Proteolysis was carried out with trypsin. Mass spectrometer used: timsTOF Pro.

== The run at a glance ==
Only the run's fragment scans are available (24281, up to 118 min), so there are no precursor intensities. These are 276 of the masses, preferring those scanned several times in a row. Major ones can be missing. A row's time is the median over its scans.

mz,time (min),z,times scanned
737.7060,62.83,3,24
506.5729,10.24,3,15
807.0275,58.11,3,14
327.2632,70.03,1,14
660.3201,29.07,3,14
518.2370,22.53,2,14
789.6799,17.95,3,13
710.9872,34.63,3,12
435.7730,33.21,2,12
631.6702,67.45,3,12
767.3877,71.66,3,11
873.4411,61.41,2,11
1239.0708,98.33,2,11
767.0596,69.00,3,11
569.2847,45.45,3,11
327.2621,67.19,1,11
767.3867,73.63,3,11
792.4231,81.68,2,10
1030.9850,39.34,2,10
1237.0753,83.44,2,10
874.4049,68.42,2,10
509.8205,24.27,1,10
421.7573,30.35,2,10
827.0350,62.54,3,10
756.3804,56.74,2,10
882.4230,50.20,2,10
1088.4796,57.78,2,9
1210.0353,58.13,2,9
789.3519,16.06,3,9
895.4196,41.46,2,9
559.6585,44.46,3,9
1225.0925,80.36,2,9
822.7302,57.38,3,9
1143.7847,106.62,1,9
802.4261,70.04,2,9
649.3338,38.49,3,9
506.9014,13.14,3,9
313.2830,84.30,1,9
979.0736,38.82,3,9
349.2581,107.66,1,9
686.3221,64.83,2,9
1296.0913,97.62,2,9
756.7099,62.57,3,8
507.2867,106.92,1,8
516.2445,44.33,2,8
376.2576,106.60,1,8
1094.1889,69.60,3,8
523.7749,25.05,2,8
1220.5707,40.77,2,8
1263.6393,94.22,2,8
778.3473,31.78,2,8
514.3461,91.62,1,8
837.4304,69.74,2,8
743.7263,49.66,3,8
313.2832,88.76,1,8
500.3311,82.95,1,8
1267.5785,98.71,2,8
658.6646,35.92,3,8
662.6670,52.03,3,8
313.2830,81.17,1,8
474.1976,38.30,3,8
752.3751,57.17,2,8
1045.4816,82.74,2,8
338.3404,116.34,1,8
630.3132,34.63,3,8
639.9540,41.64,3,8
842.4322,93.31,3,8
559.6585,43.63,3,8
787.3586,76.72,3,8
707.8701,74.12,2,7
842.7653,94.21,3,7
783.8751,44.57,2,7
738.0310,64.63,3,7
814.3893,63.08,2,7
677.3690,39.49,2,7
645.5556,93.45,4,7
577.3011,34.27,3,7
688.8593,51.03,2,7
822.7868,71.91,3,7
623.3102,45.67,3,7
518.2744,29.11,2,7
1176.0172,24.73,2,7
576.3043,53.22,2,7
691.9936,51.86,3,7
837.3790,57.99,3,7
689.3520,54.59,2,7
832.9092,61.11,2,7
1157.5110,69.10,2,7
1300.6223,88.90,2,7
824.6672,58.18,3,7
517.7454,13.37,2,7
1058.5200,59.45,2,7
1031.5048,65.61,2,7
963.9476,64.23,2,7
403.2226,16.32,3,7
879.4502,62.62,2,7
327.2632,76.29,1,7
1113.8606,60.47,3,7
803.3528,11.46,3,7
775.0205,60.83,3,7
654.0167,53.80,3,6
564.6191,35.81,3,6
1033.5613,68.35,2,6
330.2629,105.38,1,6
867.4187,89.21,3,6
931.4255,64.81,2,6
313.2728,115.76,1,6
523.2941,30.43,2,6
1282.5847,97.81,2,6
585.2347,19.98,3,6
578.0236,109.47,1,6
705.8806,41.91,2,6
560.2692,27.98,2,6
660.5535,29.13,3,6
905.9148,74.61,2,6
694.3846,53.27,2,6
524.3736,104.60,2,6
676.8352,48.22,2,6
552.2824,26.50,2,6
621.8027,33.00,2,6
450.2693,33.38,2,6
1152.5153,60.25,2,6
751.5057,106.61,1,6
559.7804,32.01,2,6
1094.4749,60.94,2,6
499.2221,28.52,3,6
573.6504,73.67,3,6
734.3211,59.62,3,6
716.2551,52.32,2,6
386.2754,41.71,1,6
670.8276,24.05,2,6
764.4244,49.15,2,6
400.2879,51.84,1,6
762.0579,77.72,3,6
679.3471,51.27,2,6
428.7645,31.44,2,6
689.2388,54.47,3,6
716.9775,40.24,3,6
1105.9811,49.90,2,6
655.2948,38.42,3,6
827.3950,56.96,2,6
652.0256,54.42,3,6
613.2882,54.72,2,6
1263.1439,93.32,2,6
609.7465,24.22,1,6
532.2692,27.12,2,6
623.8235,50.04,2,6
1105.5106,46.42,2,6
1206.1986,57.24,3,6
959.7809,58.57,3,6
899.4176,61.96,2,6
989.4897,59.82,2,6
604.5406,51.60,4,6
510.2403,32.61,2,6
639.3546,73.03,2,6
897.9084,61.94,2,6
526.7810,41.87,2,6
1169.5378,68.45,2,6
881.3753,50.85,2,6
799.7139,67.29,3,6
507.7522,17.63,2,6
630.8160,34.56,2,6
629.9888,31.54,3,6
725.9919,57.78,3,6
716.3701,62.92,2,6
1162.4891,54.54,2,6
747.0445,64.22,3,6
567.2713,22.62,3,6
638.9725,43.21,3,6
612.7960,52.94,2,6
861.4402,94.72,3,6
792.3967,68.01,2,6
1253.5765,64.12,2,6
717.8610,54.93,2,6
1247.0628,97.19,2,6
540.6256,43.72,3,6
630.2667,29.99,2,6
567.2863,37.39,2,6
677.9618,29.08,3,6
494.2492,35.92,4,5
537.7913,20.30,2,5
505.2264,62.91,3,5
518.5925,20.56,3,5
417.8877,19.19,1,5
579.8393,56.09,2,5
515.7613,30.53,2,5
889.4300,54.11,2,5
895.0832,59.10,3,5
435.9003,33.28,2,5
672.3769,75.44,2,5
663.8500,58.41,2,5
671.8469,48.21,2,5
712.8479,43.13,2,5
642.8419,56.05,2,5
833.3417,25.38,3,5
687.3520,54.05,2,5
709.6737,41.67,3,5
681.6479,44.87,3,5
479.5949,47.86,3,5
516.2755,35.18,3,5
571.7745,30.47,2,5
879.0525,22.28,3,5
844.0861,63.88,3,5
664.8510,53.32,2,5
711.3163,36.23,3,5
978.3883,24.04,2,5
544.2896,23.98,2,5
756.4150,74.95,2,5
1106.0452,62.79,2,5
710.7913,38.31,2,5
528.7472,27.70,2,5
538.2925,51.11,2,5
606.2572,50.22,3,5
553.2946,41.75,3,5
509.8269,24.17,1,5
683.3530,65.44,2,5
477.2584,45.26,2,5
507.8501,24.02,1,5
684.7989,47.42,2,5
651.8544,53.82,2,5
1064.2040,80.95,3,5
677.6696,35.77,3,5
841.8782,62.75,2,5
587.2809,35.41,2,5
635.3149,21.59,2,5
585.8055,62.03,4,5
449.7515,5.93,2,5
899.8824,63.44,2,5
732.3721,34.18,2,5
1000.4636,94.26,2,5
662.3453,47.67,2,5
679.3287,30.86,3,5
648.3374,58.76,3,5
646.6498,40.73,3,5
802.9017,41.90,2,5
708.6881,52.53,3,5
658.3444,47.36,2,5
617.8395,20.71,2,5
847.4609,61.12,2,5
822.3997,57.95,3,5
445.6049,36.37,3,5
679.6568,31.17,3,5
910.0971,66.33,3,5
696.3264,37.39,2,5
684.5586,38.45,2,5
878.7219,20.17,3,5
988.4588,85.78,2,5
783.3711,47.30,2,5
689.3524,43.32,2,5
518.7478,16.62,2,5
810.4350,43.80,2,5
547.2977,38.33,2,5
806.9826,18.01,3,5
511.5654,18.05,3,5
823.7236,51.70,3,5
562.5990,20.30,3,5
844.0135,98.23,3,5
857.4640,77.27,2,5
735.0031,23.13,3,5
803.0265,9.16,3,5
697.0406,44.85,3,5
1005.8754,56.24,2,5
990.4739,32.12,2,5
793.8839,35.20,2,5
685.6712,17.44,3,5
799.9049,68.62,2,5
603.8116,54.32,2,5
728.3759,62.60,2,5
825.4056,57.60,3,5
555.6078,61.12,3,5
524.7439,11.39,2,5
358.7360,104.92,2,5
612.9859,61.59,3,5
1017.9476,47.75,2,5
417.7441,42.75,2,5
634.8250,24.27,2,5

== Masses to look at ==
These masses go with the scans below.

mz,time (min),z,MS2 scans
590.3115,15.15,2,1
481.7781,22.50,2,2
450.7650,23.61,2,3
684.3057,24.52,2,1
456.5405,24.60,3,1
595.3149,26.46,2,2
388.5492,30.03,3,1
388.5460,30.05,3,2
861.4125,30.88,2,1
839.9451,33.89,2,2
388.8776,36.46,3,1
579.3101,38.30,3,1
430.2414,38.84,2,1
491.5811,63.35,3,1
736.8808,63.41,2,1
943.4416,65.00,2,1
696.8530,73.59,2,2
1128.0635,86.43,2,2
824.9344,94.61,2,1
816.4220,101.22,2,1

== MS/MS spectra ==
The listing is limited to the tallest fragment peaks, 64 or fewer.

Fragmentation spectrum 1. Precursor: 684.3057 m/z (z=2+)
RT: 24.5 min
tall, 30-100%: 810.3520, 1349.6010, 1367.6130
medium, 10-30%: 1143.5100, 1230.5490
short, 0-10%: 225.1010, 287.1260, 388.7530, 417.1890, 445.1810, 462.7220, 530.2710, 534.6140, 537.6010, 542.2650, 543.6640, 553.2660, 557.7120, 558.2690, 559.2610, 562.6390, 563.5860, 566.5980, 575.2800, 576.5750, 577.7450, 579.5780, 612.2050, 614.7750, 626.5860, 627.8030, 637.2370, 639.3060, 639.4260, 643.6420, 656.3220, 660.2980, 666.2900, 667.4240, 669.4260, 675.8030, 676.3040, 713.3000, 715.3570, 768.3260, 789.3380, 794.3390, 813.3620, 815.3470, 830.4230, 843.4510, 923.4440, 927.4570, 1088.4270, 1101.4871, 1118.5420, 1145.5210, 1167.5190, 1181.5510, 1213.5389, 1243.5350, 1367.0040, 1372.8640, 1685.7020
What each peak is: 553.2660 y5, 713.3000 y6 +C(+57.02), 810.3520 y7 +P, 923.4440 y8 +L, 1143.5100 y10 +GY, 1230.5490 y11 +S, 225.1010 b2 +HS, 445.1810 b4 +GY, 558.2690 b5 +L, 815.3470 b7 +PC(+57.02), 1213.5389 y11-NH3, 417.1890 a4, 530.2710 a5, 675.8030 precursor-NH3^2+, 1367.6130 precursor
Suggested sequence: HSGYLPC(+57.02)GTGYR
Confidence in the match: confident
Other contenders: none

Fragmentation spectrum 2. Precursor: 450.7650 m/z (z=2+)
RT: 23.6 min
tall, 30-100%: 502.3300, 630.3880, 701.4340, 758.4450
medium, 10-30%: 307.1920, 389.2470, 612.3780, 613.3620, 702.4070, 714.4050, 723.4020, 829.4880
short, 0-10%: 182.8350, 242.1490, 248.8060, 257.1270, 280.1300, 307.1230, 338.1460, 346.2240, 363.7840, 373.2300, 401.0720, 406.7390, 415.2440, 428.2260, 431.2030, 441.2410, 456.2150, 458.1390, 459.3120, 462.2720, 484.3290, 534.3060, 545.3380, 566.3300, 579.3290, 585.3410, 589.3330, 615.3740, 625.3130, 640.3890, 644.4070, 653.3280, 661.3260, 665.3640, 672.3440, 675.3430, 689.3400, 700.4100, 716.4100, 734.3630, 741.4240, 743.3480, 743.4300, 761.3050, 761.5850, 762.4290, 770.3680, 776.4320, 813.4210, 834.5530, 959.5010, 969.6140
What each peak is: 389.2470 y3 +TLR, 502.3300 y4 +L, 630.3880 y5 +Q, 758.4450 y7 +GA, 829.4880 y8 +A, 415.2440 y8^2+, 612.3780 y5-H2O, 613.3620 y5-NH3, 741.4240 y7-NH3, 242.1490 QL internal
Suggested sequence: AAGAQLTLR
Confidence in the match: confident
Other contenders: none

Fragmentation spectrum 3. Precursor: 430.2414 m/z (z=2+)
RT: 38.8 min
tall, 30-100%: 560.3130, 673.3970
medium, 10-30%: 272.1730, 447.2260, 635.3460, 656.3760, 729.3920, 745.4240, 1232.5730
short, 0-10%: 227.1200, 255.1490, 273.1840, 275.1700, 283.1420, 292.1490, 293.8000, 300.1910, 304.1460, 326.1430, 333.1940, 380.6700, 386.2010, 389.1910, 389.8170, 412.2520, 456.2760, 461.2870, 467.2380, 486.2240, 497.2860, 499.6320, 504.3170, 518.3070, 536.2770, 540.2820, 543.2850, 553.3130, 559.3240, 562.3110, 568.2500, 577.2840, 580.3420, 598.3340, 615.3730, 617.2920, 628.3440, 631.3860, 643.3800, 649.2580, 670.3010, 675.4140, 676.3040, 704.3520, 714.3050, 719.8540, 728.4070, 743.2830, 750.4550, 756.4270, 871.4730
What each peak is: 333.1940 y3 +ASR, 560.3130 y5 +VQ, 673.3970 y6 +L, 598.3340 b5, 543.2850 y5-NH3, 656.3760 y6-NH3, 272.1730 a2, 386.2010 VQAS internal, 412.2520 LVQA internal
Suggested sequence: WLVQASR
Confidence in the match: possible
Other contenders: none

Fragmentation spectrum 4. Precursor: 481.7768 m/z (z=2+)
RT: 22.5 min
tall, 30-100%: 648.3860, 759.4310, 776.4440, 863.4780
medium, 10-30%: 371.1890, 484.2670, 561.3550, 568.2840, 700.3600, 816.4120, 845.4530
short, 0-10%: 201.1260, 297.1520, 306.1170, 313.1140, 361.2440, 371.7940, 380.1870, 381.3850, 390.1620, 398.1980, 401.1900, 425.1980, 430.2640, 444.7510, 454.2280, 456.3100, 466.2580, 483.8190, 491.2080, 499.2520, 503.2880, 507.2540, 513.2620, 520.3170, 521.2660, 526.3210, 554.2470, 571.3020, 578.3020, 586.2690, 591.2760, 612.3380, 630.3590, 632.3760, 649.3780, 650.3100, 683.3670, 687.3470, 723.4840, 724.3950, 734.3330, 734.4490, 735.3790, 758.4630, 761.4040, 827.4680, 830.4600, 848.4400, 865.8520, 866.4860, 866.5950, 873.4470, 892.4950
What each peak is: 361.2440 y3 +TLK, 561.3550 y5 +SL, 648.3860 y6 +S, 776.4440 y7 +Q, 863.4780 y8 +S, 456.3100 y4-H2O, 297.1520 b3-H2O
Suggested sequence: VSQSSLTLK
Confidence in the match: confident
Other contenders: none

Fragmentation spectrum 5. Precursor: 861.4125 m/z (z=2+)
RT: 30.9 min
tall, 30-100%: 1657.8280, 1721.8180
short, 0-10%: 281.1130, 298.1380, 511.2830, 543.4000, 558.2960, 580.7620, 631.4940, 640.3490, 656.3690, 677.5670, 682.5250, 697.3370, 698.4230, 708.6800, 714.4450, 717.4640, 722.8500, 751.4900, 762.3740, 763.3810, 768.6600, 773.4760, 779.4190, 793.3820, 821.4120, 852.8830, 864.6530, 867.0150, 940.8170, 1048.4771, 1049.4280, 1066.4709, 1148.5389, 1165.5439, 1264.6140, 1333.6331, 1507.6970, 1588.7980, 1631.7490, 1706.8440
What each peak is: 793.3820 y6, 1066.4709 y9 +SGE, 1165.5439 y10 +V, 1264.6140 y11 +V, 697.3370 y12^2+ +E, 1507.6970 y13 +N, 1721.8180 precursor
Suggested sequence: TLNEVVSGERDEVM(+15.99)K
Confidence in the match: probable
Other contenders: none

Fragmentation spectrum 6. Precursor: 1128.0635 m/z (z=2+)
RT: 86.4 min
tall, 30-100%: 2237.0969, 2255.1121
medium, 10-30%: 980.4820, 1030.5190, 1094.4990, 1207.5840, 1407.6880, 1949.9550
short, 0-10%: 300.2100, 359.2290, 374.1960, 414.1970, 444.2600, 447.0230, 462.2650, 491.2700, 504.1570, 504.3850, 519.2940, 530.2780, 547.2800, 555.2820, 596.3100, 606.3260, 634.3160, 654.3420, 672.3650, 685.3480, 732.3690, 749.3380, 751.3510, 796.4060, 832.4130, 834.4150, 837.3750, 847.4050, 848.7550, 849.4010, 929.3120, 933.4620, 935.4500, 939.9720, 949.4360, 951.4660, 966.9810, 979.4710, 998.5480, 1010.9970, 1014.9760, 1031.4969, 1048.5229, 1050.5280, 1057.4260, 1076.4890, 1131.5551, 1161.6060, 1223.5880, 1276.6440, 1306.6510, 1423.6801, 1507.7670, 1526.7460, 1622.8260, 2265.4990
What each peak is: 832.4130 y7, 979.4710 y8 +F, 1094.4990 y9 +D, 1207.5840 y10 +L, 1306.6510 y11 +V, 1407.6880 y12 +T, 939.9720 y17^2+, 1949.9550 y18 +A, 1010.9970 y19^2+ +A, 547.2800 b6, 634.3160 b7 +S, 749.3380 b8 +D, 949.4360 b10 +VT, 1048.5229 b11 +V, 1161.6060 b12 +L, 1276.6440 b13 +D, 1423.6801 b14 +F, 1076.4890 y9-H2O, 966.9810 y18-NH3^2+, 1030.5190 b11-H2O
Suggested sequence: AYAALGSDVTVLDFTDEQIAR
Confidence in the match: confident
Other contenders: none

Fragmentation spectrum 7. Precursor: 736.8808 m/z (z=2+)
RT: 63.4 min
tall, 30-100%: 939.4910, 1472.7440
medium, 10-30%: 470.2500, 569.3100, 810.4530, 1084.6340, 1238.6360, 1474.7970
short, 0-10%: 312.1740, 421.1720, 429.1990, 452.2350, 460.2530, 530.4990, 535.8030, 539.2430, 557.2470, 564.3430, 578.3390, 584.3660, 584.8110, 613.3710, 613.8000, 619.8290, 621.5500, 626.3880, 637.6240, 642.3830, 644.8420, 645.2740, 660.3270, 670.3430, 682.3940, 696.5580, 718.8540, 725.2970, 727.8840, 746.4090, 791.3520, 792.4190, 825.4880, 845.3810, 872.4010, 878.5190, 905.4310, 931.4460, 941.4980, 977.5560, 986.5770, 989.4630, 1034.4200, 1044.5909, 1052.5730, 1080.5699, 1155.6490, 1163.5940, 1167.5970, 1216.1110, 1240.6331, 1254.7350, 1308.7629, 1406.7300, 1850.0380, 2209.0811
What each peak is: 470.2500 y4, 569.3100 y5 +V, 682.3940 y6 +I, 810.4530 y7 +Q, 939.4910 y8 +E, 1052.5730 y9 +I, 1167.5970 y10 +D, 1238.6360 y11 +A, 619.8290 y11^2+, 421.1720 b4, 791.3520 b7 +IEQ, 452.2350 y4-H2O, 645.2740 b6-H2O, 1472.7440 precursor
Suggested sequence: SFADIEQIVTHGR
Confidence in the match: confident
Other contenders: none

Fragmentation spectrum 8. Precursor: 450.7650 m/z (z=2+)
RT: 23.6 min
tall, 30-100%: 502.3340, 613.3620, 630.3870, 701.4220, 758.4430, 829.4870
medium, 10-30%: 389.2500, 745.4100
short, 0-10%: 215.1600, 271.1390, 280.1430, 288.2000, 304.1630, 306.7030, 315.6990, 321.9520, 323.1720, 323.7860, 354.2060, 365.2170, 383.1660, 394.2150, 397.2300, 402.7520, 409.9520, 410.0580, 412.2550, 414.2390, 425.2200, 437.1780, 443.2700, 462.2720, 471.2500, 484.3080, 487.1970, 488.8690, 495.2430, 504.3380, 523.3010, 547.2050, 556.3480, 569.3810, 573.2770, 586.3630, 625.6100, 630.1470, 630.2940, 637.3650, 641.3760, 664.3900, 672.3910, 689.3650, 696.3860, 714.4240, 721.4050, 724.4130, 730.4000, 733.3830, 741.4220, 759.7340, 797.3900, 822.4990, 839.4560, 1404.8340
Same precursor as scan 2 and at about the same time. Shared peaks include scan 2's y3, y4, y5, y7 and y8.
What each peak is: 288.2000 y2 +LR, 389.2500 y3 +T, 502.3340 y4 +L, 630.3870 y5 +Q, 315.6990 y5^2+, 701.4220 y6 +A, 758.4430 y7 +G, 829.4870 y8 +A, 271.1390 b4, 613.3620 y5-NH3, 741.4220 y7-NH3
Suggested sequence: AAGAQLTLR
Confidence in the match: confident
Other contenders: none

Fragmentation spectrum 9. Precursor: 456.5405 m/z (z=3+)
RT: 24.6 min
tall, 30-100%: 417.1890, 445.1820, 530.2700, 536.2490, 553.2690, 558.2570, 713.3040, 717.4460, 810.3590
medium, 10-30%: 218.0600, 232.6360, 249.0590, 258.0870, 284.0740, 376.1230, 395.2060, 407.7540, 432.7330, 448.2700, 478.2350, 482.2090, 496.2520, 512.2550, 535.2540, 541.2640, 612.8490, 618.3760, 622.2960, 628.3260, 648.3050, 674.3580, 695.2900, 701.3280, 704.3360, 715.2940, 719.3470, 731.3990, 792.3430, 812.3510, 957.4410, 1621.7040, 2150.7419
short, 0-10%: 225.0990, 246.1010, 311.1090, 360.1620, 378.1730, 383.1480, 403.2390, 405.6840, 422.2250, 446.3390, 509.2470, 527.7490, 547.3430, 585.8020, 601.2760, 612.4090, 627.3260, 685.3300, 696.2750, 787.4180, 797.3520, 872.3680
Same neutral mass as scan 1, at another charge and at about the same time. The peaks in common include that scan's b2, b4, b5, y5, y6 and y7.
What each peak is: 395.2060 y3 +GYR, 496.2520 y4 +T, 553.2690 y5 +G, 713.3040 y6 +C(+57.02), 810.3590 y7 +P, 405.6840 y7^2+, 225.0990 b2 +HS, 445.1820 b4 +GY, 558.2570 b5 +L, 872.3680 b8 +PC(+57.02)G, 378.1730 y3-NH3, 478.2350 y4-H2O, 535.2540 y5-H2O, 536.2490 y5-NH3, 695.2900 y6-H2O, 696.2750 y6-NH3, 792.3430 y7-H2O, 797.3520 b7-H2O, 417.1890 a4, 530.2700 a5, 218.0600 C(+57.02)G internal
Suggested sequence: HSGYLPC(+57.02)GTGYR
Confidence in the match: confident
Other contenders: none

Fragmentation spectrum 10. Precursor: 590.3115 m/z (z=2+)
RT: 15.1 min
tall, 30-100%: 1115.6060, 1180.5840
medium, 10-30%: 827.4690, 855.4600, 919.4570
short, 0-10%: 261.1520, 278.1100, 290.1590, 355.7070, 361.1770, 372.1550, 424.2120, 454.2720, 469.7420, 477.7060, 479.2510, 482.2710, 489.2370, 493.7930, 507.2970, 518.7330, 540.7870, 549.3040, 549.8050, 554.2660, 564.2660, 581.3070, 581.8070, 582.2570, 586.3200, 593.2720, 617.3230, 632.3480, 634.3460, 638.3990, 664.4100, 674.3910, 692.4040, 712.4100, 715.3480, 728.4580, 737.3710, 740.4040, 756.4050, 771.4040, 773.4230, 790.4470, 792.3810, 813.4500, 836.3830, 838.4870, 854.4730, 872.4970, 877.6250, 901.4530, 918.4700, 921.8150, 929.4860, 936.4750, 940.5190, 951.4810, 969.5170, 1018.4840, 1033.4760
What each peak is: 261.1520 y2 +NK, 424.2120 y3 +Y, 634.3460 y5 +PL, 790.4470 y6 +R, 919.4570 b7, 617.3230 y5-NH3, 773.4230 y6-NH3, 372.1550 b3-H2O, 692.4040 b6-CH4SO, 855.4600 b7-CH4SO, 901.4530 b7-H2O
Suggested sequence: EIM(+15.99)RPLYNK
Confidence in the match: likely
Other contenders: none

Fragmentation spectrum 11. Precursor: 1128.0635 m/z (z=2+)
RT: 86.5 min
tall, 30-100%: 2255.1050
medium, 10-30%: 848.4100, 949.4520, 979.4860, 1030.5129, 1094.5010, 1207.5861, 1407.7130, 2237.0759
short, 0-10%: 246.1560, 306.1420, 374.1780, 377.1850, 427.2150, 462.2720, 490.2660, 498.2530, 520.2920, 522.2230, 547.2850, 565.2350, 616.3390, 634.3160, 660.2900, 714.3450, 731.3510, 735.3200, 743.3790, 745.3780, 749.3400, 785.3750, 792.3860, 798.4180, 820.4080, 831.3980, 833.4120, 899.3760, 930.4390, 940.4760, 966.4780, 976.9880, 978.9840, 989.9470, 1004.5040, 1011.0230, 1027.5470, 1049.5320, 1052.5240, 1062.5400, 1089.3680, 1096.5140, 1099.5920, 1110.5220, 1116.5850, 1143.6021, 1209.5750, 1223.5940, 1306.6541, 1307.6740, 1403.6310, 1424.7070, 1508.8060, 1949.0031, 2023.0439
Same precursor as scan 6 and at about the same time. Recurring here: that scan's b7, b8, b10, y8, y9, y10, y11 and y12.
What each peak is: 246.1560 y2 +AR, 616.3390 y5 +EQI, 731.3510 y6 +D, 979.4860 y8 +FT, 1094.5010 y9 +D, 1207.5861 y10 +L, 1306.6541 y11 +V, 1407.7130 y12 +T, 1011.0230 y19^2+, 306.1420 b3 +AYA, 377.1850 b4 +A, 490.2660 b5 +L, 547.2850 b6 +G, 634.3160 b7 +S, 749.3400 b8 +D, 848.4100 b9 +V, 949.4520 b10 +T, 714.3450 y6-NH3, 745.3780 y13-NH3^2+, 966.4780 y18-H2O^2+, 1030.5129 b11-H2O, 1143.6021 b12-H2O, 462.2720 a5, 2255.1050 precursor
Suggested sequence: AYAALGSDVTVLDFTDEQIAR
Confidence in the match: confident
Other contenders: none

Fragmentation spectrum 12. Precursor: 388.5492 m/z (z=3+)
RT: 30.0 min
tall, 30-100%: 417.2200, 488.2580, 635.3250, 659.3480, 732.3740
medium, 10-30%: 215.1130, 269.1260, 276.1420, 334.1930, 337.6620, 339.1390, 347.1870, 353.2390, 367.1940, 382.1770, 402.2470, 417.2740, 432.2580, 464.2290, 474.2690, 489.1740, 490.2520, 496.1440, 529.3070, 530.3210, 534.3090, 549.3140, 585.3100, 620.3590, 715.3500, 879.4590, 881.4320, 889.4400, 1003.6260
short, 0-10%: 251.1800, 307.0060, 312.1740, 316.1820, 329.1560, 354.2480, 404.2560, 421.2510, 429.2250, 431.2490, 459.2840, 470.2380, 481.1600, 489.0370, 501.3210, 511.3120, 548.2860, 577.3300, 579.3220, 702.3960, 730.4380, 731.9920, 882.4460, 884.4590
What each peak is: 417.2200 y4, 488.2580 y5 +A, 635.3250 y6 +F, 732.3740 y7 +P, 879.4590 y8 +F, 432.2580 b4, 529.3070 b5 +P, 215.1130 y2-NH3, 329.1560 y3-NH3, 715.3500 y7-NH3, 511.3120 b5-H2O, 659.3480 b6-NH3, 501.3210 a5
Suggested sequence: VGKFPFAANGR
Confidence in the match: confident
Other contenders: none

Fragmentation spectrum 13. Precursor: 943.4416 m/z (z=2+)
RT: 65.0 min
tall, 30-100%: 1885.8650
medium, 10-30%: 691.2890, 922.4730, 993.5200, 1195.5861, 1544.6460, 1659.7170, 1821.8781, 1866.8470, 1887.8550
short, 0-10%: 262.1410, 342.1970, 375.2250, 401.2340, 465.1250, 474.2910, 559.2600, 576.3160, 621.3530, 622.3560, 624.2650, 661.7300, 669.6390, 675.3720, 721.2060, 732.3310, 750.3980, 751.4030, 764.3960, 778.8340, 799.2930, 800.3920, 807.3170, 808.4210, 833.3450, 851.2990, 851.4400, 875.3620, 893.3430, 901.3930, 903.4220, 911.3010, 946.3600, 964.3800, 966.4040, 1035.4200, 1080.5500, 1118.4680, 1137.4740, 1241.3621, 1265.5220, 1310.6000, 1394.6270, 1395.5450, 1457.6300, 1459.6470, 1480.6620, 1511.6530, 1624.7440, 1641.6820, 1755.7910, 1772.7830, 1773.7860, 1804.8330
What each peak is: 262.1410 y2 +DK, 375.2250 y3 +I, 474.2910 y4 +V, 621.3530 y5 +F, 750.3980 y6 +E, 851.4400 y7 +T, 922.4730 y8 +A, 993.5200 y9 +A, 1080.5500 y10 +S, 1195.5861 y11 +D, 1310.6000 y12 +D, 1457.6300 y13 +M(+15.99), 1544.6460 y14 +S, 1659.7170 y15 +D, 1772.7830 y16 +L, 342.1970 b3 +LLD, 691.2890 b6 +SM(+15.99)D, 893.3430 b8 +DS, 964.3800 b9 +A, 1035.4200 b10 +A, 1265.5220 b12 +TE, 1511.6530 b14 +FV, 1624.7440 b15 +I, 1480.6620 y14-CH4SO, 1641.6820 y15-H2O, 1755.7910 y16-NH3, 875.3620 b8-H2O, 946.3600 b9-H2O, 1118.4680 b11-H2O, 1885.8650 precursor, 465.1250 DSM(+15.99)D internal
Suggested sequence: LLDSM(+15.99)DDSAATEFVIDK
Confidence in the match: confident
Other contenders: none

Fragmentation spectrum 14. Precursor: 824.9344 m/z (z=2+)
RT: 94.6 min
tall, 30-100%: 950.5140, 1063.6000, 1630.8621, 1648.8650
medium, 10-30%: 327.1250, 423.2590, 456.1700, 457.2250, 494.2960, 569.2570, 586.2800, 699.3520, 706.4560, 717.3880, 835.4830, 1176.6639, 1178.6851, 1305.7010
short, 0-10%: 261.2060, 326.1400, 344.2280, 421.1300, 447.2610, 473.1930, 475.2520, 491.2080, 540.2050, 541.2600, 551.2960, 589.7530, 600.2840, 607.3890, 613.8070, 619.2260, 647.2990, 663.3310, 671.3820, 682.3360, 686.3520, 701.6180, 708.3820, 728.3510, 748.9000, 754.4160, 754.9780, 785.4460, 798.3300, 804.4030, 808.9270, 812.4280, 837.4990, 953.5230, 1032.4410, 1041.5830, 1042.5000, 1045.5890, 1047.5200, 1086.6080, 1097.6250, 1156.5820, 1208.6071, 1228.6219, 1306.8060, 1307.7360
What each peak is: 423.2590 y3 +YIK, 494.2960 y4 +A, 607.3890 y5 +I, 706.4560 y6 +V, 835.4830 y7 +E, 950.5140 y8 +D, 1063.6000 y9 +L, 1176.6639 y10 +L, 1305.7010 y11 +E, 717.3880 y12^2+ +Q, 473.1930 b4, 586.2800 b5 +L, 699.3520 b6 +L, 1042.5000 b9 +DEV, 1045.5890 y9-H2O, 708.3820 y12-H2O^2+, 326.1400 b3-H2O, 327.1250 b3-NH3, 456.1700 b4-NH3, 569.2570 b5-NH3, 682.3360 b6-NH3, 1208.6071 b11-H2O, 1648.8650 precursor, 447.2610 VIAY internal, 457.2250 LDEV internal
Suggested sequence: QSQELLDEVIAYIK
Confidence in the match: confident
Other contenders: none

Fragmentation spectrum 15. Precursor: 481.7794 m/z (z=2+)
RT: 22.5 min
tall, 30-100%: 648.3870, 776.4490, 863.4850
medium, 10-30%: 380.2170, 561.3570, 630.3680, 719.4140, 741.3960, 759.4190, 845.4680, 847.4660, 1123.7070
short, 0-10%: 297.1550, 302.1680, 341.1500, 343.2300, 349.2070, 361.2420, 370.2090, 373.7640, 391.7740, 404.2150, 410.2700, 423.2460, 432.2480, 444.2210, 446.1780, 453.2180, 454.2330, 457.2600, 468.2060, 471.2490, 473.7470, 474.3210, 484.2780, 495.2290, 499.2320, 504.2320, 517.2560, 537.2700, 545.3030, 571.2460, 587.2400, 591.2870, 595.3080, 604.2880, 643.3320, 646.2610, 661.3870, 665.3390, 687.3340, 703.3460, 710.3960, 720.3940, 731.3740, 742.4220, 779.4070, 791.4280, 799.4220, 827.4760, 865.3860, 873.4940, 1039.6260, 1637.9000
Same precursor as scan 4 and at about the same time. Recurring here: that scan's y3, y5, y6, y7 and y8.
What each peak is: 361.2420 y3 +TLK, 474.3210 y4 +L, 561.3570 y5 +S, 648.3870 y6 +S, 776.4490 y7 +Q, 863.4850 y8 +S, 432.2480 y8^2+, 703.3460 b7, 343.2300 y3-H2O, 630.3680 y6-H2O, 759.4190 y7-NH3, 380.2170 y7-NH3^2+, 845.4680 y8-H2O, 423.2460 y8-H2O^2+, 297.1550 b3-H2O, 799.4220 b8-NH3, 302.1680 SLT internal
Suggested sequence: VSQSSLTLK
Confidence in the match: confident
Other contenders: none

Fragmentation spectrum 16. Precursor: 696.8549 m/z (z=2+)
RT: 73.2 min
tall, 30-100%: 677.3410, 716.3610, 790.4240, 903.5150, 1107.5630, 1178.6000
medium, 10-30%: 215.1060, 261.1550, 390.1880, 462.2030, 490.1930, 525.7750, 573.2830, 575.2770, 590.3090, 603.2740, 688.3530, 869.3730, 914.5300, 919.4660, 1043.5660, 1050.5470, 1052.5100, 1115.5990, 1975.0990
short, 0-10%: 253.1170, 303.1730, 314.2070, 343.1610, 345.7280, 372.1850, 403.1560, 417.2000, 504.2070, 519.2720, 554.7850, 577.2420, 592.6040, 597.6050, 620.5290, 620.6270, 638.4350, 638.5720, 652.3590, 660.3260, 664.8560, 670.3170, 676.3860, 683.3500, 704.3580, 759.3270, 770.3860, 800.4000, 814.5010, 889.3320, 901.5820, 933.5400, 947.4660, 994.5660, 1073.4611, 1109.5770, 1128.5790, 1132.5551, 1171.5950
What each peak is: 261.1550 y2 +NK, 590.3090 y5 +SIE, 677.3410 y6 +S, 790.4240 y7 +I, 903.5150 y8 +I, 1050.5470 y9 +M(+15.99), 525.7750 y9^2+, 1107.5630 y10 +G, 1178.6000 y11 +A, 343.1610 b4, 490.1930 b5 +M(+15.99), 603.2740 b6 +I, 716.3610 b7 +I, 1132.5551 b11, 372.1850 y3-H2O, 573.2830 y5-NH3, 1043.5660 y10-CH4SO, 652.3590 b7-CH4SO, 664.8560 precursor-CH4SO^2+, 314.2070 IIS internal
Suggested sequence: DVAGM(+15.99)IISSIENK
Confidence in the match: confident
Other contenders: none

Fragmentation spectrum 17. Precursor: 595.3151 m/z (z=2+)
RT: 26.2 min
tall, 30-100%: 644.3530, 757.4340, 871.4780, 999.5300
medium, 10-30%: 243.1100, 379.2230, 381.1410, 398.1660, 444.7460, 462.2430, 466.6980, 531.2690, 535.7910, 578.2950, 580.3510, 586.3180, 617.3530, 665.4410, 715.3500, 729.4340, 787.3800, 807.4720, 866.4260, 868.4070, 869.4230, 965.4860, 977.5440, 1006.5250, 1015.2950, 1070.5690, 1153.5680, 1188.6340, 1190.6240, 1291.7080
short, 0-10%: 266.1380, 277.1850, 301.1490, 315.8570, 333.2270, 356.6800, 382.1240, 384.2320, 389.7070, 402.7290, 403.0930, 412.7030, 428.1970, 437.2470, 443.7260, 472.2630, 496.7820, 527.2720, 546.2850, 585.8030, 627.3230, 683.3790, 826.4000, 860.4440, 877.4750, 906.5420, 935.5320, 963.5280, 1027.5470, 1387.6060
What each peak is: 546.2850 y5, 384.2320 b3 +IRN, 531.2690 b4 +M(+15.99), 644.3530 b5 +L, 757.4340 b6 +I, 379.2230 b6^2+, 871.4780 b7 +N, 999.5300 b8 +Q, 1070.5690 b9 +A, 535.7910 b9^2+, 301.1490 y3-H2O, 580.3510 b5-CH4SO, 627.3230 b5-NH3, 935.5320 b8-CH4SO, 527.2720 b9-NH3^2+, 586.3180 precursor-H2O^2+
Suggested sequence: IRNM(+15.99)LINQAT
Confidence in the match: confident
Other contenders: none

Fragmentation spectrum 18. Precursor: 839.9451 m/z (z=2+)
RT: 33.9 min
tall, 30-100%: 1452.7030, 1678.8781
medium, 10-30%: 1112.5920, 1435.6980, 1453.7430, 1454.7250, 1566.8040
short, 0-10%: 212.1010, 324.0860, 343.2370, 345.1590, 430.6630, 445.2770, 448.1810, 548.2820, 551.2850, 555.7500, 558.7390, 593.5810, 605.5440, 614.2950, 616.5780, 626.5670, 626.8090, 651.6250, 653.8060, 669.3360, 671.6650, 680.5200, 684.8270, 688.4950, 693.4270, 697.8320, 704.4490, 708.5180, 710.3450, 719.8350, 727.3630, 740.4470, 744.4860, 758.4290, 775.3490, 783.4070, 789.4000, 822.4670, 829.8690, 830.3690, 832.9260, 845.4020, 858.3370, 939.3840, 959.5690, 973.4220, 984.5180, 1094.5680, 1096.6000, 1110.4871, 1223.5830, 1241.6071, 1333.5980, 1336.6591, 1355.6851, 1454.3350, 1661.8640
What each peak is: 343.2370 y3 +PVK, 984.5180 y8, 1112.5920 y9 +Q, 1241.6071 y10 +E, 1355.6851 y11 +N, 1452.7030 y12 +P, 783.4070 y13^2+ +L, 1336.6591 b11, 548.2820 y9-NH3^2+, 669.3360 y11-H2O^2+, 1435.6980 y12-NH3, 1678.8781 precursor
Suggested sequence: LLPNEQYQNVHPVK
Confidence in the match: confident
Other contenders: none

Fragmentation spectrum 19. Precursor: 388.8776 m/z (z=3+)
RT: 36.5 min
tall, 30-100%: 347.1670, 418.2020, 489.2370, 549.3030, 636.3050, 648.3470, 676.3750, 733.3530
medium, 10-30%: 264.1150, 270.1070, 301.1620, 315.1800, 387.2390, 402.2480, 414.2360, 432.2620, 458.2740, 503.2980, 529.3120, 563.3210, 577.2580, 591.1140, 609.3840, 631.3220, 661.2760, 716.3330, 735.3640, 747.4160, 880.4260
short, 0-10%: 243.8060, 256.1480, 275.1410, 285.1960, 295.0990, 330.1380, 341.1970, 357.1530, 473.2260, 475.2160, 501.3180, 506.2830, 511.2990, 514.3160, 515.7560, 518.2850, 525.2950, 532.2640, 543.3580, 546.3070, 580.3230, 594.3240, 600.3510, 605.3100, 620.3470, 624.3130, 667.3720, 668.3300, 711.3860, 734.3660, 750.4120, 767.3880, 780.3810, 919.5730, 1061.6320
Relative to scan 12, the neutral mass is about 0.99 Da heavier. Shared peaks include that scan's b4 and b5. Shifted by that mass: scan 12's y4 to 418.2020, y5 to 489.2370, y6 to 636.3050, y7 to 733.3530, y8 to 880.4260.
What each peak is: 347.1670 y3 +N(+0.98)GR, 418.2020 y4 +A, 489.2370 y5 +A, 636.3050 y6 +F, 733.3530 y7 +P, 880.4260 y8 +F, 285.1960 b3 +VGK, 432.2620 b4 +F, 529.3120 b5 +P, 676.3750 b6 +F, 747.4160 b7 +A, 330.1380 y3-NH3, 716.3330 y7-NH3, 511.2990 b5-H2O, 501.3180 a5
Suggested sequence: VGKFPFAAN(+0.98)GR
Confidence in the match: likely
Other contenders: none

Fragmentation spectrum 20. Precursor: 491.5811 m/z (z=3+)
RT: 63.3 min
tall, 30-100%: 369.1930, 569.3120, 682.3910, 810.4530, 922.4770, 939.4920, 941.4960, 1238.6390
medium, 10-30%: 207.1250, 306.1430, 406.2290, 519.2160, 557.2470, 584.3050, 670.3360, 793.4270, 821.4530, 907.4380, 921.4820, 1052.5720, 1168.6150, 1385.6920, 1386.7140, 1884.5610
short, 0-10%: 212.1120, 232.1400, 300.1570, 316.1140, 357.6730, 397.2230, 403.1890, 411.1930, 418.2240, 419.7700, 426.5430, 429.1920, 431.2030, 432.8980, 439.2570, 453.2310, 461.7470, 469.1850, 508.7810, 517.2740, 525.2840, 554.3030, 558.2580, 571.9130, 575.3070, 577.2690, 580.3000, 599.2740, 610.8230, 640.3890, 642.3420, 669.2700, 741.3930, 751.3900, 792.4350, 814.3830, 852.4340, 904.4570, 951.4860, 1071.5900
Same neutral mass as scan 7, at another charge and at about the same time. Recurring here: that scan's y5, y6, y7, y8, y9 and y11.
What each peak is: 232.1400 y2 +GR, 369.1930 y3 +H, 569.3120 y5 +VT, 682.3910 y6 +I, 810.4530 y7 +Q, 939.4920 y8 +E, 1052.5720 y9 +I, 584.3050 y10^2+ +D, 1238.6390 y11 +A, 1385.6920 y12 +F, 306.1430 b3 +SFA, 792.4350 y7-H2O, 793.4270 y7-NH3, 397.2230 y7-NH3^2+, 921.4820 y8-H2O, 922.4770 y8-NH3, 461.7470 y8-NH3^2+, 575.3070 y10-H2O^2+, 610.8230 y11-H2O^2+, 429.1920 ADIE internal
Suggested sequence: SFADIEQIVTHGR
Confidence in the match: confident
Other contenders: none

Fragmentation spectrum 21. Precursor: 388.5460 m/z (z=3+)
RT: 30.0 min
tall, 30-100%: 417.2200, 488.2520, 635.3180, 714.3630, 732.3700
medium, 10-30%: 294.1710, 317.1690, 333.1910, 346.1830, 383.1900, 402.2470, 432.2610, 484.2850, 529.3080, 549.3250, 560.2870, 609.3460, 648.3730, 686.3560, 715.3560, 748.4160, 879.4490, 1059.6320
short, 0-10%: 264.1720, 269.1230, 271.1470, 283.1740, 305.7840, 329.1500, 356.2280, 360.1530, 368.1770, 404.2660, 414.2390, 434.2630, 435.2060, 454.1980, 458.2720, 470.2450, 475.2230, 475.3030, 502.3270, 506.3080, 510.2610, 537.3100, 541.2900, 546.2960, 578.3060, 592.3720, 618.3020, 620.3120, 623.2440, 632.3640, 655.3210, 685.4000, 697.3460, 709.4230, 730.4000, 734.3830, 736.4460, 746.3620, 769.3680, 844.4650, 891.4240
Same precursor as scan 12 and at about the same time. The peaks in common include scan 12's b4, b5, y4, y5, y6, y7 and y8.
What each peak is: 346.1830 y3 +NGR, 417.2200 y4 +A, 488.2520 y5 +A, 635.3180 y6 +F, 732.3700 y7 +P, 879.4490 y8 +F, 432.2610 b4, 529.3080 b5 +P, 329.1500 y3-NH3, 618.3020 y6-NH3, 715.3560 y7-NH3, 730.4000 b7-NH3, 404.2660 a4, 333.1910 GKF internal
Suggested sequence: VGKFPFAANGR
Confidence in the match: confident
Other contenders: none

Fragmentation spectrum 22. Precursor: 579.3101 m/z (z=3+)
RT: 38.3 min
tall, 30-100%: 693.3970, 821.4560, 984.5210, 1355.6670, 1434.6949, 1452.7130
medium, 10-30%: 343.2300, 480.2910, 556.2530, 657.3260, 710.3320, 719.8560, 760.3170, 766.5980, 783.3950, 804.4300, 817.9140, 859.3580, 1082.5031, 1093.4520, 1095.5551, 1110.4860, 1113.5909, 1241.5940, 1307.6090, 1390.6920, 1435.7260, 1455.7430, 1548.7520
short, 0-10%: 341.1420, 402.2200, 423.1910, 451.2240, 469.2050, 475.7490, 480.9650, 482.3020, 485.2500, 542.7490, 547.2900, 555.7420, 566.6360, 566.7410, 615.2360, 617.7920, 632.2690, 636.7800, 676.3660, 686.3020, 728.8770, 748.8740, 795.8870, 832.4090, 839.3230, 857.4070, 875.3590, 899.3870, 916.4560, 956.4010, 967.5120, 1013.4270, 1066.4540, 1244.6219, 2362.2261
Compared with scan 18, this peptide measures about 57.03 Da heavier. The peaks in common include scan 18's y3, y8, y10, y11, y12 and y13^2+.
What each peak is: 343.2300 y3 +PVK, 480.2910 y4 +H, 693.3970 y6 +NV, 821.4560 y7 +Q, 984.5210 y8 +Y, 1241.5940 y10 +EQ, 1355.6670 y11 +N, 1452.7130 y12 +P, 783.3950 y13^2+ +L, 676.3660 y6-NH3, 804.4300 y7-NH3, 967.5120 y8-NH3, 1095.5551 y9-NH3, 1434.6949 y12-H2O, 1548.7520 y13-NH3, 341.1420 PNE internal, 760.3170 PNEQYQ internal
Suggested sequence: (+57.02)-LLPNEQYQNVHPVK
Confidence in the match: probable
Other contenders: none

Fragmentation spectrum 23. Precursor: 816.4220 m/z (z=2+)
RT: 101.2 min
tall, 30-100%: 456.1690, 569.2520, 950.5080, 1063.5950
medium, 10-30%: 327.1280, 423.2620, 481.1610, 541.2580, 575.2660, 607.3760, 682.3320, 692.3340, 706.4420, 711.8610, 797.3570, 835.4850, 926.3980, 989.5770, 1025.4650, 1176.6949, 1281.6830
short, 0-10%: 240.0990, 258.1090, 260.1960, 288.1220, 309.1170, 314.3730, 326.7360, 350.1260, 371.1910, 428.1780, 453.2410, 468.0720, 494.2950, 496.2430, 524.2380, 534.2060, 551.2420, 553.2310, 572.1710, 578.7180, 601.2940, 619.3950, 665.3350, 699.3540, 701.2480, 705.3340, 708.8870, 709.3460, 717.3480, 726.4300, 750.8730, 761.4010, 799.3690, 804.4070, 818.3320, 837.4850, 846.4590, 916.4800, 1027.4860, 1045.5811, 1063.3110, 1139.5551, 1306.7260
Compared with scan 14, this peptide measures about 17.02 Da lighter. Shared peaks include that scan's y3, y4, y5, y6, y7, y8 and y9. Shifted by that mass: that scan's b4 to 456.1690, b5 to 569.2520, b6 to 682.3320, b9 to 1025.4650.
What each peak is: 260.1960 y2 +IK, 423.2620 y3 +Y, 494.2950 y4 +A, 607.3760 y5 +I, 706.4420 y6 +V, 835.4850 y7 +E, 950.5080 y8 +D, 1063.5950 y9 +L, 1176.6949 y10 +L, 327.1280 b3 +(-17.03)-QSQ, 456.1690 b4 +E, 569.2520 b5 +L, 682.3320 b6 +L, 797.3570 b7 +D, 926.3980 b8 +E, 1025.4650 b9 +V, 1045.5811 y9-H2O, 708.8870 y12-NH3^2+, 309.1170 b3-H2O, 551.2420 b5-H2O, 541.2580 a5, 371.1910 QEL internal
Suggested sequence: (-17.03)-QSQELLDEVIAYIK
Confidence in the match: confident
Other contenders: none

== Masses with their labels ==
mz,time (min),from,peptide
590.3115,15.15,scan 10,EIM(+15.99)RPLYNK (uncertain)
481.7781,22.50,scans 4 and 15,VSQSSLTLK
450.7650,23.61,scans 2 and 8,AAGAQLTLR
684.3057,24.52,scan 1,HSGYLPC(+57.02)GTGYR
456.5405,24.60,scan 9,HSGYLPC(+57.02)GTGYR
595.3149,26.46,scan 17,IRNM(+15.99)LINQAT
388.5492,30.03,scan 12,VGKFPFAANGR
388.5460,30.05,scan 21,VGKFPFAANGR
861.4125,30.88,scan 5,TLNEVVSGERDEVM(+15.99)K
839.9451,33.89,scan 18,LLPNEQYQNVHPVK
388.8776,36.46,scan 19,VGKFPFAAN(+0.98)GR (uncertain)
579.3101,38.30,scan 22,(+57.02)-LLPNEQYQNVHPVK
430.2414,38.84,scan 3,WLVQASR (only a guess)
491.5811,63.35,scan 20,SFADIEQIVTHGR
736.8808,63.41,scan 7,SFADIEQIVTHGR
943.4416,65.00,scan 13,LLDSM(+15.99)DDSAATEFVIDK
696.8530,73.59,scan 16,DVAGM(+15.99)IISSIENK
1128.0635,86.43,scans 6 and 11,AYAALGSDVTVLDFTDEQIAR
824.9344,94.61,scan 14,QSQELLDEVIAYIK
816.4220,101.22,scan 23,(-17.03)-QSQELLDEVIAYIK